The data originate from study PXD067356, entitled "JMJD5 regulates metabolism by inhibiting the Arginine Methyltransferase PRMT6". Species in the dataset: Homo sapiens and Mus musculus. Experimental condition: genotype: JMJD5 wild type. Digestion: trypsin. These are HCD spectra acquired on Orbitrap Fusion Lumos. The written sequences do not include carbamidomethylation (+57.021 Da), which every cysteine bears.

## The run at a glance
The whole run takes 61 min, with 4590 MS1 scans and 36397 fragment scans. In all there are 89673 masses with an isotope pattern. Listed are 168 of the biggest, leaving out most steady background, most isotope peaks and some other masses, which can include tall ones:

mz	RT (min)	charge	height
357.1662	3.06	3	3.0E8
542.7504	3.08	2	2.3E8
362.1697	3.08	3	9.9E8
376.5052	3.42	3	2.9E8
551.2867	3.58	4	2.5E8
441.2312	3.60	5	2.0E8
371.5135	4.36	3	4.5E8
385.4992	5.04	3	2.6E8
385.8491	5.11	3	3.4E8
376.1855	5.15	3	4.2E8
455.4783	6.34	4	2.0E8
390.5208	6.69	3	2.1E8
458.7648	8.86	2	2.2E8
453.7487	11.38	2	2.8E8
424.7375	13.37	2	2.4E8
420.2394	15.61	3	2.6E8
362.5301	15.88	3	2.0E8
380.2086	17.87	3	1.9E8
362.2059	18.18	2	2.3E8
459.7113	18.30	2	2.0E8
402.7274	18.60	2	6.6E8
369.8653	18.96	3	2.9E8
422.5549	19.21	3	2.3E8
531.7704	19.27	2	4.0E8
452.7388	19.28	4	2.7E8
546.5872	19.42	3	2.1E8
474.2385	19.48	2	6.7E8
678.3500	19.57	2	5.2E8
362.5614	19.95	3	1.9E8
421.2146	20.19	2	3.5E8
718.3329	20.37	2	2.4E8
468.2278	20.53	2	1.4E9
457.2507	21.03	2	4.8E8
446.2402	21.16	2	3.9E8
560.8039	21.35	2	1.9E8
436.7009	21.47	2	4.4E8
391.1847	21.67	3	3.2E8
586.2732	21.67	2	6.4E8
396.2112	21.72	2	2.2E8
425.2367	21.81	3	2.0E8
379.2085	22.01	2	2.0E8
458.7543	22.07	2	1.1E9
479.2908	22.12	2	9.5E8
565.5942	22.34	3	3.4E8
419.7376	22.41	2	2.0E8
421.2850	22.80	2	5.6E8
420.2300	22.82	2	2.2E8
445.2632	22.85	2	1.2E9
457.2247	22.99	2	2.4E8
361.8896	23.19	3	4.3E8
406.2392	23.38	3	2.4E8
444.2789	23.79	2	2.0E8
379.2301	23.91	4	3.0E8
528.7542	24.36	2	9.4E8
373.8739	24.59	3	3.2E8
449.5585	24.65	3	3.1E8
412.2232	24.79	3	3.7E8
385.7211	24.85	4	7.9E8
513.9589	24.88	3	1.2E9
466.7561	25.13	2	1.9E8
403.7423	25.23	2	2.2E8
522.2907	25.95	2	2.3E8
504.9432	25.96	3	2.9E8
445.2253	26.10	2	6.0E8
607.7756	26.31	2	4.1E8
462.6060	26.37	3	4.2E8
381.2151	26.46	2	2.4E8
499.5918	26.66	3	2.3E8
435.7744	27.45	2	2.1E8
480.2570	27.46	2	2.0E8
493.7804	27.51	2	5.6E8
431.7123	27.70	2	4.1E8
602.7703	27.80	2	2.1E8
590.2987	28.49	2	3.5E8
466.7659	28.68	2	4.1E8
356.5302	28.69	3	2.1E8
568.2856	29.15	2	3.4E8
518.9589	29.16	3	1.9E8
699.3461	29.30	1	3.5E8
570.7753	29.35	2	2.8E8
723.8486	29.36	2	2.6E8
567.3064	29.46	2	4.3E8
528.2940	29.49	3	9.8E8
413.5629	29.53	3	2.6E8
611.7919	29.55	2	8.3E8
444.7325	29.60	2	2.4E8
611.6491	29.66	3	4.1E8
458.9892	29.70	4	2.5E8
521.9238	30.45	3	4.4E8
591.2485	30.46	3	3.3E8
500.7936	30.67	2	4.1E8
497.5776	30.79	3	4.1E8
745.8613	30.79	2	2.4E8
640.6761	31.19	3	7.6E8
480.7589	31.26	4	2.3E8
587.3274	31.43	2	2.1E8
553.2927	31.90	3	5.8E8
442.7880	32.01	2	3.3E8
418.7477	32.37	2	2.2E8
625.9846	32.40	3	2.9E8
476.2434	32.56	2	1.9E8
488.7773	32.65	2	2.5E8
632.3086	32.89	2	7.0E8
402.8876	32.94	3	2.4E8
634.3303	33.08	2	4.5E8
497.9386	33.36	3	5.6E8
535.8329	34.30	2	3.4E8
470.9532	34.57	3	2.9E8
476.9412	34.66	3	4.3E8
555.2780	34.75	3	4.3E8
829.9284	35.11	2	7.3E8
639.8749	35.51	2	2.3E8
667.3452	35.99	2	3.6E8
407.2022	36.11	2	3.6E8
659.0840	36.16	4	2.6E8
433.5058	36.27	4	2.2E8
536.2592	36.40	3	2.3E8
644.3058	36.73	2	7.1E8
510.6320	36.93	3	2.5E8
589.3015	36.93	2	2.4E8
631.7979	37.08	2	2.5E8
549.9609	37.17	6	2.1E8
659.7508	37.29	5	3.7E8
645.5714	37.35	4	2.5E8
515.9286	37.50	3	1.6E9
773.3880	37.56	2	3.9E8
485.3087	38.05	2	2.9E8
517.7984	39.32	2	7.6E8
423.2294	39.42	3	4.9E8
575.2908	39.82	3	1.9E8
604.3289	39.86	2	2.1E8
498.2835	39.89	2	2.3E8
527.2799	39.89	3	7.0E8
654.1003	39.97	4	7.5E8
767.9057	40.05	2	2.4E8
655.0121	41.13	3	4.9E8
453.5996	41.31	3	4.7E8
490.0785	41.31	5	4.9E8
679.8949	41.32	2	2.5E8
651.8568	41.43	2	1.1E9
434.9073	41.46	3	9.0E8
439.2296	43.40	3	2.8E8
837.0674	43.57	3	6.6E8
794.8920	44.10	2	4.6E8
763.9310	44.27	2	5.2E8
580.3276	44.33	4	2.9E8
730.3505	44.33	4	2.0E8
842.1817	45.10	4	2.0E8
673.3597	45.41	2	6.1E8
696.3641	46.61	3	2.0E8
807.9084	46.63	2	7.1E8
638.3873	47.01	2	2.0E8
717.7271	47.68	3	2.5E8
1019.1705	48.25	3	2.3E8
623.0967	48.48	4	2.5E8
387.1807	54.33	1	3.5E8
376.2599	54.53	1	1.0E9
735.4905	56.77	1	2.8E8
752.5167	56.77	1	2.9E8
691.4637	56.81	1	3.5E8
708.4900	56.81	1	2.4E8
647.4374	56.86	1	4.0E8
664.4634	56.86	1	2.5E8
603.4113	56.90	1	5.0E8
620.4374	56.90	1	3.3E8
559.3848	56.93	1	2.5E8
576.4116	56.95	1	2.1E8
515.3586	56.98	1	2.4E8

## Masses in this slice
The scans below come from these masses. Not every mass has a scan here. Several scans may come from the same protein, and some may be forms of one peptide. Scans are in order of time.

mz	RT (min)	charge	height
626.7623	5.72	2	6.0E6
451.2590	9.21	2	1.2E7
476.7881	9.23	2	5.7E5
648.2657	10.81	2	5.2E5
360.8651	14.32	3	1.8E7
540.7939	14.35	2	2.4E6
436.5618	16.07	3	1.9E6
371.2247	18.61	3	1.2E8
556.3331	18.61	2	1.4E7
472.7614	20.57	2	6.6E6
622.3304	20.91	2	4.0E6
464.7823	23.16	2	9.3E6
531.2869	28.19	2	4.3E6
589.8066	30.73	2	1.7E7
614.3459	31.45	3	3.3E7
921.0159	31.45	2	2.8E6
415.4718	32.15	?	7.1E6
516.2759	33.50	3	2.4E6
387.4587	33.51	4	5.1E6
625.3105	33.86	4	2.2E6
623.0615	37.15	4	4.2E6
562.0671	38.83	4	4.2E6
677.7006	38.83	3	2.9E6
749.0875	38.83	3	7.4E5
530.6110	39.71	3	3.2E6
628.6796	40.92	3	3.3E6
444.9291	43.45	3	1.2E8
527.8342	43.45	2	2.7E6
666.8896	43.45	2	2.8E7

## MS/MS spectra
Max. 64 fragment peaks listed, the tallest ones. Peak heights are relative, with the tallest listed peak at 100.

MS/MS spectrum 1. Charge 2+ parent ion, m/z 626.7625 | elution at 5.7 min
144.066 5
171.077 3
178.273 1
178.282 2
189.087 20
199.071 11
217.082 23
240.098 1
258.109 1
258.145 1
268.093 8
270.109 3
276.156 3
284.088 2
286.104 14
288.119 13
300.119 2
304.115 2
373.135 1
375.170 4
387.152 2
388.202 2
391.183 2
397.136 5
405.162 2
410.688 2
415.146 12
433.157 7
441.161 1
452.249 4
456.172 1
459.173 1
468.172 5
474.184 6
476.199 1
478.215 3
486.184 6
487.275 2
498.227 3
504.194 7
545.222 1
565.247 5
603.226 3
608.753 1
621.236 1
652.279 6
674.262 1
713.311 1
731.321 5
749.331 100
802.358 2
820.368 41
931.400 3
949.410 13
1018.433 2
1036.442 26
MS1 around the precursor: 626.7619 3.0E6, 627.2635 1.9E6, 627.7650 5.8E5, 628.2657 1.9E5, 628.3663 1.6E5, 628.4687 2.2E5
Best hit: DTSEAPSSSDEK, probability 0.99
Protein: E3 ubiquitin-protein ligase TRIM33 (TRIM33, Q9UPN9)
Identified fragments:
mz,ion
189.087,a2
199.071,b2-18
217.082,b2
258.145,y2-18
270.109,internal SEA-18
276.156,y2
286.104,b3-18
288.119,internal SEA
304.115,b3
375.170,y7(2+)
391.183,y3
405.162,a4
410.688,y8(2+)
415.146,b4-18
433.157,b4
474.184,internal PSSSD
476.199,a5
478.215,y4
486.184,b5-18
504.194,b5
565.247,y5
603.226,internal PSSSDE
652.279,y6
731.321,y7-18
749.331,y7
802.358,y8-18
820.368,y8
931.400,y9-18
949.410,y9
1018.433,y10-18
1036.442,y10

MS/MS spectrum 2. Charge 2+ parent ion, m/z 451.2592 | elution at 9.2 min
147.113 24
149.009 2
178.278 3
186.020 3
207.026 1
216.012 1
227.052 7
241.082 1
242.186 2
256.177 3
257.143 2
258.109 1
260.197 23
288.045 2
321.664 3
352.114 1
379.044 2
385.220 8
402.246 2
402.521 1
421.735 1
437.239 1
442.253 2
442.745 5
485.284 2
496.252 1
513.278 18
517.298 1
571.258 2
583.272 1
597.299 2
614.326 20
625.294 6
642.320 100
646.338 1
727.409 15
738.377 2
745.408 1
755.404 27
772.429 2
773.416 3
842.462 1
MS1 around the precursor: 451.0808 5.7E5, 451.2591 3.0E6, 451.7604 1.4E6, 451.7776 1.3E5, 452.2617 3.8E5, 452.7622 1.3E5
Best hit: RVEQEIK, probability 0.99
Protein: E3 ubiquitin-protein ligase TRIM33 (TRIM33, Q9UPN9)
Identified fragments:
mz,ion
147.113,y1
242.186,y2-18
256.177,b2
257.143,b4(2+)
258.109,internal EQ
260.197,y2
321.664,b5(2+)
385.220,b3
442.253,prec-18(2+)
442.745,prec-17(2+)
485.284,a4
496.252,b4-17
513.278,b4
517.298,y4
614.326,a5
625.294,b5-17
642.320,b5
646.338,y5
727.409,a6
738.377,b6-17
745.408,y6
755.404,b6

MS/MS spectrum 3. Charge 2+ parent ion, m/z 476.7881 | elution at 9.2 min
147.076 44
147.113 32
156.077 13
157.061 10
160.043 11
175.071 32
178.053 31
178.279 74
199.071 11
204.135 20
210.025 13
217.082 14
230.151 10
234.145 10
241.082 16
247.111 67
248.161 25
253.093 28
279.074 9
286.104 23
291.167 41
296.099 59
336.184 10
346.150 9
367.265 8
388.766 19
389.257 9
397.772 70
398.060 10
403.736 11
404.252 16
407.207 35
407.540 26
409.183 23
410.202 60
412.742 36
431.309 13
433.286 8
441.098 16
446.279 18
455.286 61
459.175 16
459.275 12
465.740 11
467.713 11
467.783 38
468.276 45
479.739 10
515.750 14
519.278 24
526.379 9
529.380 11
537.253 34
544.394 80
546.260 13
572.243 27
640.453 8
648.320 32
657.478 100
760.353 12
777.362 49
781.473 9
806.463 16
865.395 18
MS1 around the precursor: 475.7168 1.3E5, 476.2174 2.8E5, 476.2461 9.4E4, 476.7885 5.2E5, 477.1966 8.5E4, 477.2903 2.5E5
Best hit: [+43.0058]-DHLIRKK, probability 0.75
Protein: E3 ubiquitin-protein ligase TRIM33 (TRIM33, Q9UPN9), if the peptide is right
Identified fragments:
mz,ion
147.113,y1
296.099,b2
389.257,y6-17(2+)
397.772,y6(2+)
403.736,b6(2+)
409.183,b3
431.309,y3
467.783,prec-18(2+)
468.276,prec-17(2+)
526.379,y4-18
544.394,y4
640.453,y5-17
657.478,y5
806.463,b6

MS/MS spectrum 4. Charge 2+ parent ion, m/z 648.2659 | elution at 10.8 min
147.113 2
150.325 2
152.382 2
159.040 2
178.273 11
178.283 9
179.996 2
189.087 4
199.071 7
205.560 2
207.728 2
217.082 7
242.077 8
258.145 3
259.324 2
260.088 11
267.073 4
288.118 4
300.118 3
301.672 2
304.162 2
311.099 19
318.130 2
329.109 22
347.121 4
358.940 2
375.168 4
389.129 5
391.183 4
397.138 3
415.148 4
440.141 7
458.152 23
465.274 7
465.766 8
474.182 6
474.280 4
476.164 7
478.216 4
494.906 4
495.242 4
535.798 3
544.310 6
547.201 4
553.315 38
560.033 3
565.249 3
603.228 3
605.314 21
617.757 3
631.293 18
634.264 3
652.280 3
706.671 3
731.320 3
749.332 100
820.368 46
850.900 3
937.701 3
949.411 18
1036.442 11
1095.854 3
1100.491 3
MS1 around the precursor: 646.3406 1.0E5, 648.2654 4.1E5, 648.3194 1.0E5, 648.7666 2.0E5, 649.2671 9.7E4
Against scan 1, the neutral mass is about 43.01 Da heavier. Shared peaks include scan 1's y4, y5, y6, y7, y7(2+), y8, y9 and y10. Moved by the same mass: scan 1's b2 to 260.088, b3 to 347.121, b4 to 476.164, b5 to 547.201.
Best hit: [+43.0058]-DTSEAPSSSDEK, probability 0.90
Protein: E3 ubiquitin-protein ligase TRIM33 (TRIM33, Q9UPN9)
Identified fragments:
mz,ion
147.113,y1
159.040,b1
189.087,internal TS
199.071,internal SE-18
217.082,internal SE
242.077,b2-18
258.145,y2-18
260.088,b2
288.118,internal SEA
318.130,y6-17(2+)
329.109,b3-18
347.121,b3
375.168,y7(2+)
391.183,y3
458.152,b4-18
474.182,internal PSSSD
476.164,b4
478.216,y4
547.201,b5
565.249,y5
603.228,internal PSSSDE
634.264,y6-18
652.280,y6
731.320,y7-18
749.332,y7
820.368,y8
949.411,y9
1036.442,y10

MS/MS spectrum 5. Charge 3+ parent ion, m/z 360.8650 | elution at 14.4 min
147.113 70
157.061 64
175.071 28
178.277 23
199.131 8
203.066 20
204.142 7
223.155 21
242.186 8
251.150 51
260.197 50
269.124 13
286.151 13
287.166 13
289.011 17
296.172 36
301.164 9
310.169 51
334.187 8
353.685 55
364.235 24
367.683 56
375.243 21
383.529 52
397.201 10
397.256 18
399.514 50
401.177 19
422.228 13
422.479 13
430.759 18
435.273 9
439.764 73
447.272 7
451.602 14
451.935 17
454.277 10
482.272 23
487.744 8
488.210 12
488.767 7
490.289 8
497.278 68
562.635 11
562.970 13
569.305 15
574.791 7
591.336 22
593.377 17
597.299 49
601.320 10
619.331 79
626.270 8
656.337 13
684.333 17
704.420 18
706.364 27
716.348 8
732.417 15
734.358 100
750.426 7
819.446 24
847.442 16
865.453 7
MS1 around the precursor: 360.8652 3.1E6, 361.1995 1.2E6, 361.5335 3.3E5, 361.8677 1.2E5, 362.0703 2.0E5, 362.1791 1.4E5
Best hit: SDERPVHIK, probability 0.99
Protein: E3 ubiquitin-protein ligase TRIM33 (TRIM33, Q9UPN9)
Identified fragments:
mz,ion
147.113,y1
175.071,a2
199.131,y3(2+)
203.066,b2
242.186,y2-18
260.197,y2
334.187,internal PVH
375.243,y6(2+)
397.256,y3
401.177,internal DER
430.759,y7-18(2+)
439.764,y7(2+)
447.272,internal PVHI
482.272,internal ERPV
488.210,b4
488.767,y8-17(2+)
490.289,internal RPVH
497.278,y8(2+)
593.377,y5
656.337,a6
684.333,b6

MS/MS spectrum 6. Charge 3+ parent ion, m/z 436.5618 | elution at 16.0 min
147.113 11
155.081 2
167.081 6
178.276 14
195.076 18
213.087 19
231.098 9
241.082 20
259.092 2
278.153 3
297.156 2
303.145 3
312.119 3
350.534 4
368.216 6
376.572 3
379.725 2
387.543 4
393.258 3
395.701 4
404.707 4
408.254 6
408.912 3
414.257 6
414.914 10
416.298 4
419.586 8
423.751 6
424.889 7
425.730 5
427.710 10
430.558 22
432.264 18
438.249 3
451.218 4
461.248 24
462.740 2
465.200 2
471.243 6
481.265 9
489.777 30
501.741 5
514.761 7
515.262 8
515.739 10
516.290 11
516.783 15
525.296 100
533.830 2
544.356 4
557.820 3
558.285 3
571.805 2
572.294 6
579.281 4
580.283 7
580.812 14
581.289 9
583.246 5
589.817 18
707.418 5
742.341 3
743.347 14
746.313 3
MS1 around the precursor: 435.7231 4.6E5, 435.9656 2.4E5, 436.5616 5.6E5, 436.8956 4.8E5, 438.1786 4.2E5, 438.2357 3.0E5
Best hit: EEADRYQRLK, probability 0.99
Protein: Structural maintenance of chromosomes protein 1A (SMC1A, Q14683)
Identified fragments:
mz,ion
147.113,y1
231.098,a2
241.082,b2-18
259.092,b2
312.119,b3-18
350.534,y8(3+)
416.298,y3
423.751,y6-17(2+)
430.558,prec-18(3+)
432.264,y6(2+)
481.265,y7-17(2+)
489.777,y7(2+)
515.739,b8-18(2+)
516.290,y8-18(2+)
516.783,y8-17(2+)
525.296,y8(2+)
544.356,y4
580.812,y9-18(2+)
581.289,b9(2+)
583.246,b5-18
589.817,y9(2+)
707.418,y5
746.313,b6-18

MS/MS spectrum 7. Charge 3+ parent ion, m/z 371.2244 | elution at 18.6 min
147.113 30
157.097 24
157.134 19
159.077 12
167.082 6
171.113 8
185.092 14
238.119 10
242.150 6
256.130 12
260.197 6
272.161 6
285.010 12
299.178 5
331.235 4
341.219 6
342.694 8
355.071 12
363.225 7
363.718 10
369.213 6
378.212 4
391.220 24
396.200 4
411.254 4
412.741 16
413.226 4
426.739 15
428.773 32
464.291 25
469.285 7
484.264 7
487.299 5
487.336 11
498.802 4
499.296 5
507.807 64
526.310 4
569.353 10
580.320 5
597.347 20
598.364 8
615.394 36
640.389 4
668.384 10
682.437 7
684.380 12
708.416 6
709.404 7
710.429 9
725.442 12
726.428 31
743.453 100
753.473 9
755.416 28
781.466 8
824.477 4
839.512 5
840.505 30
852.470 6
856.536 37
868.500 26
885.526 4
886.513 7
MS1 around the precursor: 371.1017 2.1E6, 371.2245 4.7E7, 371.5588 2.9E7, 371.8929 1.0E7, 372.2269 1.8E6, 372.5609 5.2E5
Best hit: PSAIQQRAIK, probability 0.99
Protein: Eukaryotic initiation factor 4A-III (EIF4A3, P38919)
Identified fragments:
mz,ion
147.113,y1
157.097,a2
159.077,internal SA
167.082,b2-18
185.092,b2
238.119,b3-18
242.150,internal IQ
256.130,b3
260.197,y2
272.161,internal SAI
331.235,y3
341.219,a4
363.718,y6-17(2+)
369.213,b4
391.220,b7(2+)
413.226,internal QQR
426.739,b8(2+)
428.773,y7(2+)
464.291,y8(2+)
484.264,internal QQRA
487.336,y4
498.802,y9-18(2+)
499.296,y9-17(2+)
507.807,y9(2+)
526.310,internal IQQR
598.364,y5-17
615.394,y5
726.428,y6-17
743.453,y6
824.477,a8
839.512,y7-17
852.470,b8
856.536,y7

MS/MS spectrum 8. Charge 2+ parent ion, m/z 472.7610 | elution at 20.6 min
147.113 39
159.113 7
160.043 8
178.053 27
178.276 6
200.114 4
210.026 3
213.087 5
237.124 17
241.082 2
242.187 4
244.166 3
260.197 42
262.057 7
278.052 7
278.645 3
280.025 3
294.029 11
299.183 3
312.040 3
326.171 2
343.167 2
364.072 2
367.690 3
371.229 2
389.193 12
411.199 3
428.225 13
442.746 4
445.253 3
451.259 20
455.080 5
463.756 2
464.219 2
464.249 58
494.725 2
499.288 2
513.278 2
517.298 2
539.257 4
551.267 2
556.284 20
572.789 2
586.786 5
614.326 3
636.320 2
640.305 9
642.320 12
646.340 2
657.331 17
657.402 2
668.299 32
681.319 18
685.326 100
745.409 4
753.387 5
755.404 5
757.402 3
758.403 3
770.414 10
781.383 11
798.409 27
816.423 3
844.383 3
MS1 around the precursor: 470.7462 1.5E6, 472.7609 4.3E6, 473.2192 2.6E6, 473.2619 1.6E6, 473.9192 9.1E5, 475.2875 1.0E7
Against scan 2, the neutral mass is about 43.00 Da heavier. Shared peaks include scan 2's y1, y2, y4, y5 and y6. Shifted by that mass, divided by the ion's charge: that scan's b2 to 299.183, b3 to 428.225, b4 to 556.284, b4(2+) to 278.645, b5 to 685.326.
Best hit: [+43.0058]-RVEQEIK, probability 0.85
Protein: E3 ubiquitin-protein ligase TRIM33 (TRIM33, Q9UPN9)
Identified fragments:
mz,ion
147.113,y1
200.114,b1
242.187,y2-18
260.197,y2
278.645,b4(2+)
299.183,b2
343.167,b5(2+)
371.229,y3-18
411.199,b3-17
428.225,b3
463.756,prec-18(2+)
464.249,prec-17(2+)
499.288,y4-18
517.298,y4
539.257,b4-17
556.284,b4
646.340,y5
657.331,a5
668.299,b5-17
685.326,b5
745.409,y6
770.414,a6
781.383,b6-17
798.409,b6

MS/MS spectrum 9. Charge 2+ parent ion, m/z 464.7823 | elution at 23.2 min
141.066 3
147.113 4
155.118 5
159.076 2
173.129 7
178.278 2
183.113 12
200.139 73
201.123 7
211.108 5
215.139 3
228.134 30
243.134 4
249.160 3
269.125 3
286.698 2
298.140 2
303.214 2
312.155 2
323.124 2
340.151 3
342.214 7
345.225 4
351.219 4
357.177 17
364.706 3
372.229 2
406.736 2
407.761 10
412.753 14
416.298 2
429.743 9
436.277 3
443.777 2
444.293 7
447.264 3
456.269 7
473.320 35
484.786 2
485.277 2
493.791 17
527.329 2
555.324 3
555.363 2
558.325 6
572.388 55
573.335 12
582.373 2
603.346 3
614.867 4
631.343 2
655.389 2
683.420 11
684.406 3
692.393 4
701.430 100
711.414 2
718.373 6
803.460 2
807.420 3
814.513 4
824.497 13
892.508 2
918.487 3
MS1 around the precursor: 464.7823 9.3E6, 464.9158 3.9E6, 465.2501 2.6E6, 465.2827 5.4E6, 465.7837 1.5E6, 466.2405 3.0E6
Best hit: NLEVGIRK, probability 0.99
Protein: Leydig cell tumor 10 kDa protein homolog (C19orf53, Q9UNZ5)
Identified fragments:
mz,ion
147.113,y1
200.139,a2
211.108,b2-17
215.139,internal LE-28
228.134,b2
243.134,internal LE
286.698,y5(2+)
303.214,y2
340.151,b3-17
342.214,y6-18(2+)
351.219,y6(2+)
357.177,b3
407.761,y7(2+)
416.298,y3
456.269,prec-17(2+)
473.320,y4
555.363,y5-17
572.388,y5
683.420,y6-18
684.406,y6-17
701.430,y6
814.513,y7

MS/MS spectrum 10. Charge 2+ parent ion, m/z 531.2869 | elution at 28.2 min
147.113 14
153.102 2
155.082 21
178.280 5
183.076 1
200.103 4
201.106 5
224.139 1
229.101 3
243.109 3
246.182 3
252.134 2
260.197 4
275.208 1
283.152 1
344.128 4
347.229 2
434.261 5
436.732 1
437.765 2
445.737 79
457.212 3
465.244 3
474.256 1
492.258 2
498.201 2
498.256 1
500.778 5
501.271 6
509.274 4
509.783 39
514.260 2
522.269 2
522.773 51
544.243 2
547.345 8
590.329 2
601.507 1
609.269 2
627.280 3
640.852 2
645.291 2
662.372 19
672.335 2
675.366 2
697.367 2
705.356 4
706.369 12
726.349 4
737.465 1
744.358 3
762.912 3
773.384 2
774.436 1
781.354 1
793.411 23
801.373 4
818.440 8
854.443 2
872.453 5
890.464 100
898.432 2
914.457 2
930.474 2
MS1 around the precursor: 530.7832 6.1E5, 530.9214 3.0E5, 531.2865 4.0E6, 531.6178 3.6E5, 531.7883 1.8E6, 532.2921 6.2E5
Best hit: [+43.0058]-KPMDLSTVK, probability 0.90
Protein: E3 ubiquitin-protein ligase TRIM33 (TRIM33, Q9UPN9)
Identified fragments:
mz,ion
147.113,y1
201.106,internal PM-28
229.101,internal PM
246.182,y2
252.134,b2-17
344.128,internal PMD
347.229,y3
434.261,y4
436.732,y8-18(2+)
445.737,y8(2+)
457.212,internal PMDL
498.201,b4-17
522.773,prec-17(2+)
544.243,internal PMDLS
547.345,y5
645.291,internal PMDLST
662.372,y6
793.411,y7
872.453,y8-18
890.464,y8
898.432,b8-17

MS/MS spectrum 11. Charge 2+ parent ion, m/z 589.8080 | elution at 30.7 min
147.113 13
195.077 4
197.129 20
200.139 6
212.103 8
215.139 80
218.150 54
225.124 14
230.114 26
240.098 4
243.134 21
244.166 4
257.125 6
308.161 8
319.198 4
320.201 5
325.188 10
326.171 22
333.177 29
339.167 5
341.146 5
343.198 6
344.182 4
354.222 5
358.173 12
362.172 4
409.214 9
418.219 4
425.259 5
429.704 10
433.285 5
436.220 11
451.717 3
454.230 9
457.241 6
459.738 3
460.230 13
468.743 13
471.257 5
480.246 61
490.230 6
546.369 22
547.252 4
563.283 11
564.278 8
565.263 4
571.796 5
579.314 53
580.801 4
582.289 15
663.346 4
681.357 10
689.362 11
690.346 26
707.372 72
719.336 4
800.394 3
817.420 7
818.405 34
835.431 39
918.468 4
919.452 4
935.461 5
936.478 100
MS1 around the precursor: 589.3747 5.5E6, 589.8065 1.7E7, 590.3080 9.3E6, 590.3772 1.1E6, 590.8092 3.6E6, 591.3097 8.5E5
Best hit: ELTQQVFDAK, probability 0.99
Protein: Tubulin beta chain (TUBB, P07437)
Identified fragments:
mz,ion
147.113,y1
200.139,y2-18
212.103,internal TQ-18
215.139,a2
218.150,y2
225.124,b2-18
230.114,internal TQ
243.134,b2
257.125,internal QQ
325.188,internal LTQ-18
326.171,b3-18
333.177,y3
343.198,internal LTQ
344.182,b3
358.173,internal TQQ
362.172,internal VFD
409.214,y7-18(2+)
418.219,y7(2+)
454.230,b4-18
457.241,internal TQQV
459.738,y8-18(2+)
460.230,y8-17(2+)
468.743,y8(2+)
471.257,internal LTQQ
480.246,y4
490.230,internal QVFD
579.314,y5
580.801,prec-18(2+)
582.289,b5-18
681.357,b6-18
689.362,y6-18
690.346,y6-17
707.372,y6
817.420,y7-18
818.405,y7-17
835.431,y7
918.468,y8-18
919.452,y8-17
936.478,y8

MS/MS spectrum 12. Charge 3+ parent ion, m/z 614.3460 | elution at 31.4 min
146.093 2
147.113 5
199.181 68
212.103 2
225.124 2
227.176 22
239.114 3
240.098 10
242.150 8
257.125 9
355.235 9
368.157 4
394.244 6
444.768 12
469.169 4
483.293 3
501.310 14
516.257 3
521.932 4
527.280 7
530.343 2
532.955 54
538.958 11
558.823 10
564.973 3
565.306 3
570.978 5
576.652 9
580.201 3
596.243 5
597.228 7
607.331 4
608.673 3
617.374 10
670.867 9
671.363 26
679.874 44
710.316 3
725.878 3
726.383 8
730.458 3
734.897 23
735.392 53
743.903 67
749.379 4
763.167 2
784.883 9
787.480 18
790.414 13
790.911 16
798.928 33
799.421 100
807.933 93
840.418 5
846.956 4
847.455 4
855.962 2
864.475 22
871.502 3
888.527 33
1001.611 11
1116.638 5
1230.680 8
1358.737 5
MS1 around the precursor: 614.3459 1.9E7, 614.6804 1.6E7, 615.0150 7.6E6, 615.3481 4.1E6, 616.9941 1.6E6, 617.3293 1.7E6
Best hit: LLQQQNDITGLSRQVK, probability 0.99
Protein: E3 ubiquitin-protein ligase TRIM33 (TRIM33, Q9UPN9)
Identified fragments:
mz,ion
147.113,y1
199.181,a2
227.176,b2
242.150,internal LQ
257.125,internal QQ
355.235,b3
394.244,y7(2+)
444.768,y8(2+)
483.293,b4
501.310,y9(2+)
530.343,y4
538.958,y14(3+)
558.823,y10(2+)
576.652,y15(3+)
607.331,y11-17(2+)
608.673,prec-17(3+)
617.374,y5
670.867,y12-18(2+)
671.363,y12-17(2+)
679.874,y12(2+)
730.458,y6
734.897,y13-18(2+)
735.392,y13-17(2+)
743.903,y13(2+)
787.480,y7
798.928,y14-18(2+)
799.421,y14-17(2+)
807.933,y14(2+)
840.418,b7
855.962,y15-17(2+)
864.475,y15(2+)
871.502,y8-17
888.527,y8
1001.611,y9
1116.638,y10
1230.680,y11
1358.737,y12

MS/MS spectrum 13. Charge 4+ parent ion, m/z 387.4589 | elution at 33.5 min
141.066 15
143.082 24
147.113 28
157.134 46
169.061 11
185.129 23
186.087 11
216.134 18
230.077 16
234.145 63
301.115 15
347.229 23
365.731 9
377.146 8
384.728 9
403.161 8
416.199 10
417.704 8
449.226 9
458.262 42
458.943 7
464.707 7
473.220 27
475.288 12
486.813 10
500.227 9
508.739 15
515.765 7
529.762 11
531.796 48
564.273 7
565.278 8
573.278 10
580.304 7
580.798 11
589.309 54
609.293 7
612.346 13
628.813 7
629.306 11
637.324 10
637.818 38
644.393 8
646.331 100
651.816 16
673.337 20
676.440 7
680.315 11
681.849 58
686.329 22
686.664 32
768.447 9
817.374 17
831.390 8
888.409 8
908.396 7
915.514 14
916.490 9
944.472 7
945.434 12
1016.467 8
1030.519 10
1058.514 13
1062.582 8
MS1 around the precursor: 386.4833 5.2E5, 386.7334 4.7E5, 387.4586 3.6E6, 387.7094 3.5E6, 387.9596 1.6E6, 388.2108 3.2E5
Best hit: LAANDFFRHQLSK, probability 0.99
Protein: Mitochondrial glutamate carrier 1 (SLC25A22, Q9H936)
Identified fragments:
mz,ion
143.082,internal AA
147.113,y1
157.134,a2
185.129,b2
186.087,internal AN
216.134,y2-18
230.077,internal ND
234.145,y2
301.115,internal AND
347.229,y3
377.146,internal NDF
384.728,y6(2+)
458.262,y7(2+)
475.288,y4
531.796,y8(2+)
580.304,y9-18(2+)
580.798,y9-17(2+)
589.309,y9(2+)
612.346,y5
637.324,y10-18(2+)
637.818,y10-17(2+)
646.331,y10(2+)
673.337,y11-17(2+)
681.849,y11(2+)
768.447,y6
915.514,y7
1062.582,y8

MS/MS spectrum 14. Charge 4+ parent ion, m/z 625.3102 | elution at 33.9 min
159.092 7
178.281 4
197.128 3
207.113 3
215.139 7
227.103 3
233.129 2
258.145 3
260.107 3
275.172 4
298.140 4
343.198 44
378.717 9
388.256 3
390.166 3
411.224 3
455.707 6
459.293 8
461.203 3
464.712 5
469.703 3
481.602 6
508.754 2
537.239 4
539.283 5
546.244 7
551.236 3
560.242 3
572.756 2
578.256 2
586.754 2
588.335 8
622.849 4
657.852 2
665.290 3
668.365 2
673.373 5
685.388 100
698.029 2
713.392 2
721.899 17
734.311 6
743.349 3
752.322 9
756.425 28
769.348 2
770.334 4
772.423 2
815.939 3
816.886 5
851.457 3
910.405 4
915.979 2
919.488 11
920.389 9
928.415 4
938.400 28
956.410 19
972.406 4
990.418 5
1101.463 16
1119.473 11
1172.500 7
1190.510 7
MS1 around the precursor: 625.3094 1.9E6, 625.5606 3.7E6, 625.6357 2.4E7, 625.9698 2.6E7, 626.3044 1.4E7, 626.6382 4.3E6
Best hit: EMFPYEASTPTGISASCRRPIK, probability 0.90
Protein: Lamina-associated polypeptide 2, isoforms beta/gamma (TMPO, P42167)
Identified fragments:
mz,ion
481.602,y13(3+)
622.849,y11(2+)
673.373,y12(2+)
713.392,y13-17(2+)
721.899,y13(2+)
772.423,y14(2+)
815.939,y15(2+)
851.457,y16(2+)
915.979,y17(2+)
Probable second peptide in the scan: ELESHSSWYAPEALQK (3+, m/z 625.63): y2 275.172, y3 388.256, y4 459.293, y5 588.335, y6 685.388, y7 756.425, b7 770.334, y8 919.488, b8 956.410, b9 1119.473, b10 1190.510

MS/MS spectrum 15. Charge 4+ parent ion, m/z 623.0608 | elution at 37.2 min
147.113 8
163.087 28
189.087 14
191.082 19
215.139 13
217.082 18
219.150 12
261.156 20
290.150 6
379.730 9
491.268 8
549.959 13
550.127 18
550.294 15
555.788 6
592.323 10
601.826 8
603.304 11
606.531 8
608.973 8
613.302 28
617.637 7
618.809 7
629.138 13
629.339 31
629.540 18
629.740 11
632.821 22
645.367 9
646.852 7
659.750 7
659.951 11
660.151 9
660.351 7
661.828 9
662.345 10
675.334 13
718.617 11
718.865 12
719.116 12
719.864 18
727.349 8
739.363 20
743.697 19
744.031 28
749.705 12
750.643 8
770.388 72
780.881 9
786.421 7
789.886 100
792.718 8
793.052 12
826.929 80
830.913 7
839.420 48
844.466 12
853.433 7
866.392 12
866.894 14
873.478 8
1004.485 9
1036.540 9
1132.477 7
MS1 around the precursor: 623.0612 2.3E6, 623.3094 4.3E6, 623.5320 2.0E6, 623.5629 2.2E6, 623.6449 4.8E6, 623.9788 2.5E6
Best hit: LEQFRVAHEDPMYDIIRDNK, probability 0.99
Protein: Retinitis pigmentosa 9 protein (RP9, Q8TA86)
Identified fragments:
mz,ion
147.113,y1
215.139,a2
261.156,y2
379.730,y6(2+)
491.268,b8(2+)
555.788,b9(2+)
613.302,b10(2+)
618.809,prec-17(4+)
632.821,y10(2+)
645.367,y5
661.828,b11(2+)
727.349,b12(2+)
743.697,b18(3+)
744.031,b18(3+) iso1
749.705,y18(3+)
792.718,y19(3+)
793.052,y19(3+) iso1
844.466,b7
866.392,b14(2+)
866.894,b14(2+) iso1
873.478,y7
1036.540,y8

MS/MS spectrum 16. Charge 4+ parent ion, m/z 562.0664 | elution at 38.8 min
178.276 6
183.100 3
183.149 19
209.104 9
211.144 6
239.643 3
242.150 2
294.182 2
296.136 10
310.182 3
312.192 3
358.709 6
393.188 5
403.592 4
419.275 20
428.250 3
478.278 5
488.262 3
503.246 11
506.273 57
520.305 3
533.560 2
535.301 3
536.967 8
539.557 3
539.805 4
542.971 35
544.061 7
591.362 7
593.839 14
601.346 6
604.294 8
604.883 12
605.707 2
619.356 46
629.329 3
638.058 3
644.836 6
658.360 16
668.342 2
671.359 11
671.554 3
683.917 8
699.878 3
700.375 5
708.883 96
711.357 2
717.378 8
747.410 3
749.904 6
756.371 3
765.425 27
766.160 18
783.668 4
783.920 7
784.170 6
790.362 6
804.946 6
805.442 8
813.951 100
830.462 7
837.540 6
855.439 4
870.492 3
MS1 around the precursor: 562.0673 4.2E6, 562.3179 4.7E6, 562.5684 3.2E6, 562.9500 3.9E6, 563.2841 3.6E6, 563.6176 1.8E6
Best hit: HASPILPITEFSDIPRRAPK, probability 0.99
Protein: Lamina-associated polypeptide 2, isoforms beta/gamma (TMPO, P42167)
Identified fragments:
mz,ion
183.149,internal PI-28
209.104,b2
211.144,internal PI
294.182,internal PIT-18
296.136,b3
310.182,b6(2+)
312.192,internal PIT
358.709,b7(2+)
393.188,b4
419.275,y7(2+)
478.278,a5
488.262,b5-18
506.273,b5
520.305,y9(2+)
542.971,y14(3+)
591.362,a6
593.839,y10(2+)
601.346,b6-18
619.356,b6
658.360,y11(2+)
699.878,y12-18(2+)
700.375,y12-18(2+) iso1
708.883,y12(2+)
765.425,y13(2+)
804.946,y14-18(2+)
805.442,y14-17(2+)
813.951,y14(2+)
837.540,y7
870.492,y15(2+)

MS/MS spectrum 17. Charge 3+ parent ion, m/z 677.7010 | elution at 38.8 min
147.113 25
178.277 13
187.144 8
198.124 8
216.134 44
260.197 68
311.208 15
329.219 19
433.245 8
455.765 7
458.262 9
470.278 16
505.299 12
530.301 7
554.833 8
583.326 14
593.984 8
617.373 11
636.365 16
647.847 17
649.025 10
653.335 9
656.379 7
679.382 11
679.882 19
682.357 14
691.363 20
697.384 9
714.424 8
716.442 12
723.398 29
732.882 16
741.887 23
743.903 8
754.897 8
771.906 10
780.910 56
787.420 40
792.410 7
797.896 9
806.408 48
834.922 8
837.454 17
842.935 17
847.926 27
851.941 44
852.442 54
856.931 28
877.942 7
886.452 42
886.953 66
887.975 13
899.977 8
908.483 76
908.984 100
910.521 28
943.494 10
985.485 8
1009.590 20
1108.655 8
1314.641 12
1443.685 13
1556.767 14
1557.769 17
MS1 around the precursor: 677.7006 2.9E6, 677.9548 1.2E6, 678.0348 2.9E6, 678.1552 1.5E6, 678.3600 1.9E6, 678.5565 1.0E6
Best hit: SKLESELANFGPRINDIK, probability 0.99
Protein: Structural maintenance of chromosomes protein 1A (SMC1A, Q14683)
Identified fragments:
mz,ion
147.113,y1
198.124,b2-18
216.134,b2
260.197,y2
311.208,b3-18
329.219,b3
458.262,b4
530.301,y9(2+)
679.382,y12(2+)
743.903,y13(2+)
787.420,b7
842.935,y15-18(2+)
851.941,y15(2+)
852.442,y15(2+) iso1
877.942,b16-17(2+)
886.452,b16(2+)
886.953,b16(2+) iso1
899.977,y16-17(2+)
908.483,y16(2+)
908.984,y16(2+) iso1

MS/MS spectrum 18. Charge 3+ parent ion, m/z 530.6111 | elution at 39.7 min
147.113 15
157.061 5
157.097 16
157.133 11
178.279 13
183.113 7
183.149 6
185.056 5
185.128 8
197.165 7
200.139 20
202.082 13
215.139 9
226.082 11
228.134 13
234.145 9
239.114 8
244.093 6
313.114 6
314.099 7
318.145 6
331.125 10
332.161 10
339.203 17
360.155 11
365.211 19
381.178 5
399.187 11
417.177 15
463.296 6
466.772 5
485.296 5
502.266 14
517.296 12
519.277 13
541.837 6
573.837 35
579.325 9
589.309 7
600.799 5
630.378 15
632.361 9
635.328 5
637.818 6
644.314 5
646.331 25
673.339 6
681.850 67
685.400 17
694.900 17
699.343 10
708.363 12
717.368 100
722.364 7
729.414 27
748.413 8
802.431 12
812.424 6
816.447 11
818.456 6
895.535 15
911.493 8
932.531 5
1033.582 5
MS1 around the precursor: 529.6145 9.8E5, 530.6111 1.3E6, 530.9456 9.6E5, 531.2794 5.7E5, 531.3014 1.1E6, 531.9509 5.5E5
Compared with scan 13, the neutral mass is about 43.00 Da heavier. The peaks in common include scan 13's y1, y2, y9(2+), y10(2+) and y11(2+). Shifted by that mass: scan 13's b2 to 228.134.
Best hit: [+43.0058]-LAANDFFRHQLSK, probability 0.85
Protein: Mitochondrial glutamate carrier 1 (SLC25A22, Q9H936)
Identified fragments:
mz,ion
147.113,y1
157.097,b1
200.139,a2
228.134,b2
234.145,y2
589.309,y9(2+)
637.818,y10-17(2+)
646.331,y10(2+)
673.339,y11-17(2+)
681.850,y11(2+)
708.363,y12-18(2+)
717.368,y12(2+)
722.364,b12(2+)

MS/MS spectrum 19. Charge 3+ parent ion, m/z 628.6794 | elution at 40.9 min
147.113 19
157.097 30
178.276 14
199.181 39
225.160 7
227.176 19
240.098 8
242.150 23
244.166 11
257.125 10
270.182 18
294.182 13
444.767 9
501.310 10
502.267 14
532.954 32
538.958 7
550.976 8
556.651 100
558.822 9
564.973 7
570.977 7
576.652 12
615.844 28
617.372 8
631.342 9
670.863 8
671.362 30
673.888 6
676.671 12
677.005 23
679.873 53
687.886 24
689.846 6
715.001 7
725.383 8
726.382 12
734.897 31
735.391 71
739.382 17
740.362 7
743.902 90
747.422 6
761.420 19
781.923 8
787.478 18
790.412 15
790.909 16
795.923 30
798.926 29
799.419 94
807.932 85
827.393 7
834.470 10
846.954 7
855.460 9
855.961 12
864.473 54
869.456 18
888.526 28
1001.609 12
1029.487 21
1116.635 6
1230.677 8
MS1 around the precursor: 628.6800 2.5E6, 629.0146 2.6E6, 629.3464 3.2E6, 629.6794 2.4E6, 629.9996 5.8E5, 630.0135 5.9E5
Against scan 12, this peptide measures about 43.00 Da heavier. The peaks in common include that scan's y10(2+), y11, y12(2+), y13(2+), y14(2+), y14(3+), y15(2+) and y15(3+). Moved by the same mass: scan 12's b2 to 270.182.
Best hit: [+43.0058]-LLQQQNDITGLSRQVK, probability 0.80
Protein: E3 ubiquitin-protein ligase TRIM33 (TRIM33, Q9UPN9), if the peptide is right
Identified fragments:
mz,ion
147.113,y1
157.097,b1
242.150,internal LQ
257.125,internal QQ
270.182,b2
444.767,y8(2+)
501.310,y9(2+)
538.958,y14(3+)
558.822,y10(2+)
576.652,y15(3+)
615.844,y11(2+)
617.372,y5
670.863,y12-18(2+)
671.362,y12-17(2+)
679.873,y12(2+)
734.897,y13-18(2+)
735.391,y13-17(2+)
743.902,y13(2+)
787.478,y7
798.926,y14-18(2+)
799.419,y14-17(2+)
807.932,y14(2+)
855.460,y15-18(2+)
855.961,y15-17(2+)
864.473,y15(2+)
888.526,y8
1001.609,y9
1116.635,y10
1230.677,y11

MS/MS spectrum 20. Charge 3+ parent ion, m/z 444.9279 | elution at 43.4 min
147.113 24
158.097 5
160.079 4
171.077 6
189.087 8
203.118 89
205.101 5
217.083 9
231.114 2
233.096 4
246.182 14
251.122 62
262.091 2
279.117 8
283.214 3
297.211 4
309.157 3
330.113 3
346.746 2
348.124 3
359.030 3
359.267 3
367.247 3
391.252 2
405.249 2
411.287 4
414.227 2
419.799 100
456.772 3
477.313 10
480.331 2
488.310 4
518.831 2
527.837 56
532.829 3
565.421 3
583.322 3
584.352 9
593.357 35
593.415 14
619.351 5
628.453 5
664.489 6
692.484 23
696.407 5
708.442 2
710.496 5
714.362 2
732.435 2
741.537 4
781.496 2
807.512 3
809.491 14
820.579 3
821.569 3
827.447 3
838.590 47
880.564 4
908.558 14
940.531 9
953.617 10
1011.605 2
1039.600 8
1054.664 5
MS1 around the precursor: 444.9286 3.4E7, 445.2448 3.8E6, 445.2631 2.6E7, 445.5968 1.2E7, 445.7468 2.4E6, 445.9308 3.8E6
Best hit: FMTDPIRILVK, probability 0.99
Protein: Eukaryotic initiation factor 4A-III (EIF4A3, P38919)
Identified fragments:
mz,ion
147.113,y1
189.087,internal TD-28
205.101,internal MT-28
217.083,internal TD
233.096,internal MT
246.182,y2
251.122,a2
279.117,b2
330.113,internal MTD-18
348.124,internal MTD
359.267,y3
367.247,internal PIR
411.287,y7-17(2+)
419.799,y7(2+)
477.313,y8(2+)
480.331,internal PIRI
518.831,y9-18(2+)
527.837,y9(2+)
584.352,y10-18(2+)
593.357,y10(2+)
593.415,internal PIRIL
628.453,y5
692.484,internal PIRILV
741.537,y6
821.569,y7-17
838.590,y7
953.617,y8
1054.664,y9

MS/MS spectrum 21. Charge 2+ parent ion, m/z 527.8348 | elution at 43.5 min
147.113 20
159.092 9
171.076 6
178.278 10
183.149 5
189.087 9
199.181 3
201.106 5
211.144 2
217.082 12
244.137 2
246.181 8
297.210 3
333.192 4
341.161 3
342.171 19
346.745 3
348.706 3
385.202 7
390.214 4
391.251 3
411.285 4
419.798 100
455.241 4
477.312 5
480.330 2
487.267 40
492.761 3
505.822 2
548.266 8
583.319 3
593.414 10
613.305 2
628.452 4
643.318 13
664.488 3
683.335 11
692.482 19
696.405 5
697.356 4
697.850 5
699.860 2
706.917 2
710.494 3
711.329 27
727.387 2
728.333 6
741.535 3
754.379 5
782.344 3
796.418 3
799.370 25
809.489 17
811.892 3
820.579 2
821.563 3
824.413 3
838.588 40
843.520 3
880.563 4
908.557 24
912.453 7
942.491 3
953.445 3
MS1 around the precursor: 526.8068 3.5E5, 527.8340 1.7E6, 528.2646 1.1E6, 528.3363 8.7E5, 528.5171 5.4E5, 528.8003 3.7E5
Relative to scan 20, the neutral mass is about 278.11 Da lighter. The two peak together, so the shorter may have broken off the longer in the ion source. The peaks in common include that scan's y1, y2, y5, y6, y7, y7(2+) and y8(2+).
Best hit: TDPIRILVK, probability 0.99
Protein: Eukaryotic initiation factor 4A-III (EIF4A3, P38919)
Identified fragments:
mz,ion
147.113,y1
183.149,internal PI-28
189.087,a2
211.144,internal PI
217.082,b2
246.181,y2
348.706,b6(2+)
411.285,y7-17(2+)
419.798,y7(2+)
477.312,y8(2+)
480.330,internal PIRI
583.319,b5
593.414,internal PIRIL
628.452,y5
692.482,internal PIRILV
696.405,b6
741.535,y6
809.489,b7
821.563,y7-17
838.588,y7
880.563,a8
908.557,b8

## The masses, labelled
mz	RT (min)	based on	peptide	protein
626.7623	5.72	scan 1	DTSEAPSSSDEK	TRIM33
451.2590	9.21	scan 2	RVEQEIK	TRIM33
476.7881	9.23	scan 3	[+43.0058]-DHLIRKK (uncertain)	TRIM33, if the peptide is right
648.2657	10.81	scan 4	[+43.0058]-DTSEAPSSSDEK	TRIM33
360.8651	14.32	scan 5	SDERPVHIK	TRIM33
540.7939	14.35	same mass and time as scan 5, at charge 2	SDERPVHIK	TRIM33
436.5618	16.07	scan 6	EEADRYQRLK	SMC1A
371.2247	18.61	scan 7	PSAIQQRAIK	EIF4A3
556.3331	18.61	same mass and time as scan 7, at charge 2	PSAIQQRAIK	EIF4A3
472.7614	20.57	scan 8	[+43.0058]-RVEQEIK	TRIM33
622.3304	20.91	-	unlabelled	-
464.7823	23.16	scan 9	NLEVGIRK	C19orf53
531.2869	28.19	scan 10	[+43.0058]-KPMDLSTVK	TRIM33
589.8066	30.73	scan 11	ELTQQVFDAK	TUBB
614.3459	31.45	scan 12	LLQQQNDITGLSRQVK	TRIM33
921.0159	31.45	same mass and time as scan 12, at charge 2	LLQQQNDITGLSRQVK	TRIM33
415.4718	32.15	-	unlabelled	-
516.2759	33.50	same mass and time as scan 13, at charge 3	LAANDFFRHQLSK	SLC25A22
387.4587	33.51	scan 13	LAANDFFRHQLSK	SLC25A22
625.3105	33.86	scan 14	EMFPYEASTPTGISASCRRPIK	TMPO
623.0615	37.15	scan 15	LEQFRVAHEDPMYDIIRDNK	RP9
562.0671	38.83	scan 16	HASPILPITEFSDIPRRAPK	TMPO
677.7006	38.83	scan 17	SKLESELANFGPRINDIK	SMC1A
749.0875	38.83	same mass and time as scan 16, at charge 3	HASPILPITEFSDIPRRAPK	TMPO
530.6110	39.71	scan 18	[+43.0058]-LAANDFFRHQLSK	SLC25A22
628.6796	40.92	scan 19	[+43.0058]-LLQQQNDITGLSRQVK (uncertain)	TRIM33, if the peptide is right
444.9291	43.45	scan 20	FMTDPIRILVK	EIF4A3
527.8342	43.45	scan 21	TDPIRILVK	EIF4A3
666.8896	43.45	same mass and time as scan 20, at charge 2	FMTDPIRILVK	EIF4A3

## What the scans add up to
- Scans 1, 2, 4, 5, 8, 10 and 12: 5 peptides of E3 ubiquitin-protein ligase TRIM33 (TRIM33, Q9UPN9). These scans cover residues 201-212, 357-363, 395-410, 999-1007 and 1119-1127 of its 1127 residues. Scans 3 and 19 may belong here too.
- Scans 6 and 17: 2 peptides of Structural maintenance of chromosomes protein 1A (SMC1A, Q14683). These scans cover residues 204-213 and 735-752 of its 1233 residues.
- Scans 7, 20 and 21: 3 peptides of Eukaryotic initiation factor 4A-III (EIF4A3, P38919). These scans cover residues 61-70 and 232-242 of its 411 residues.
- Scans 14 and 16: 2 peptides of Lamina-associated polypeptide 2, isoforms beta/gamma (TMPO, P42167). These scans cover residues 304-323 and 347-368 of its 454 residues.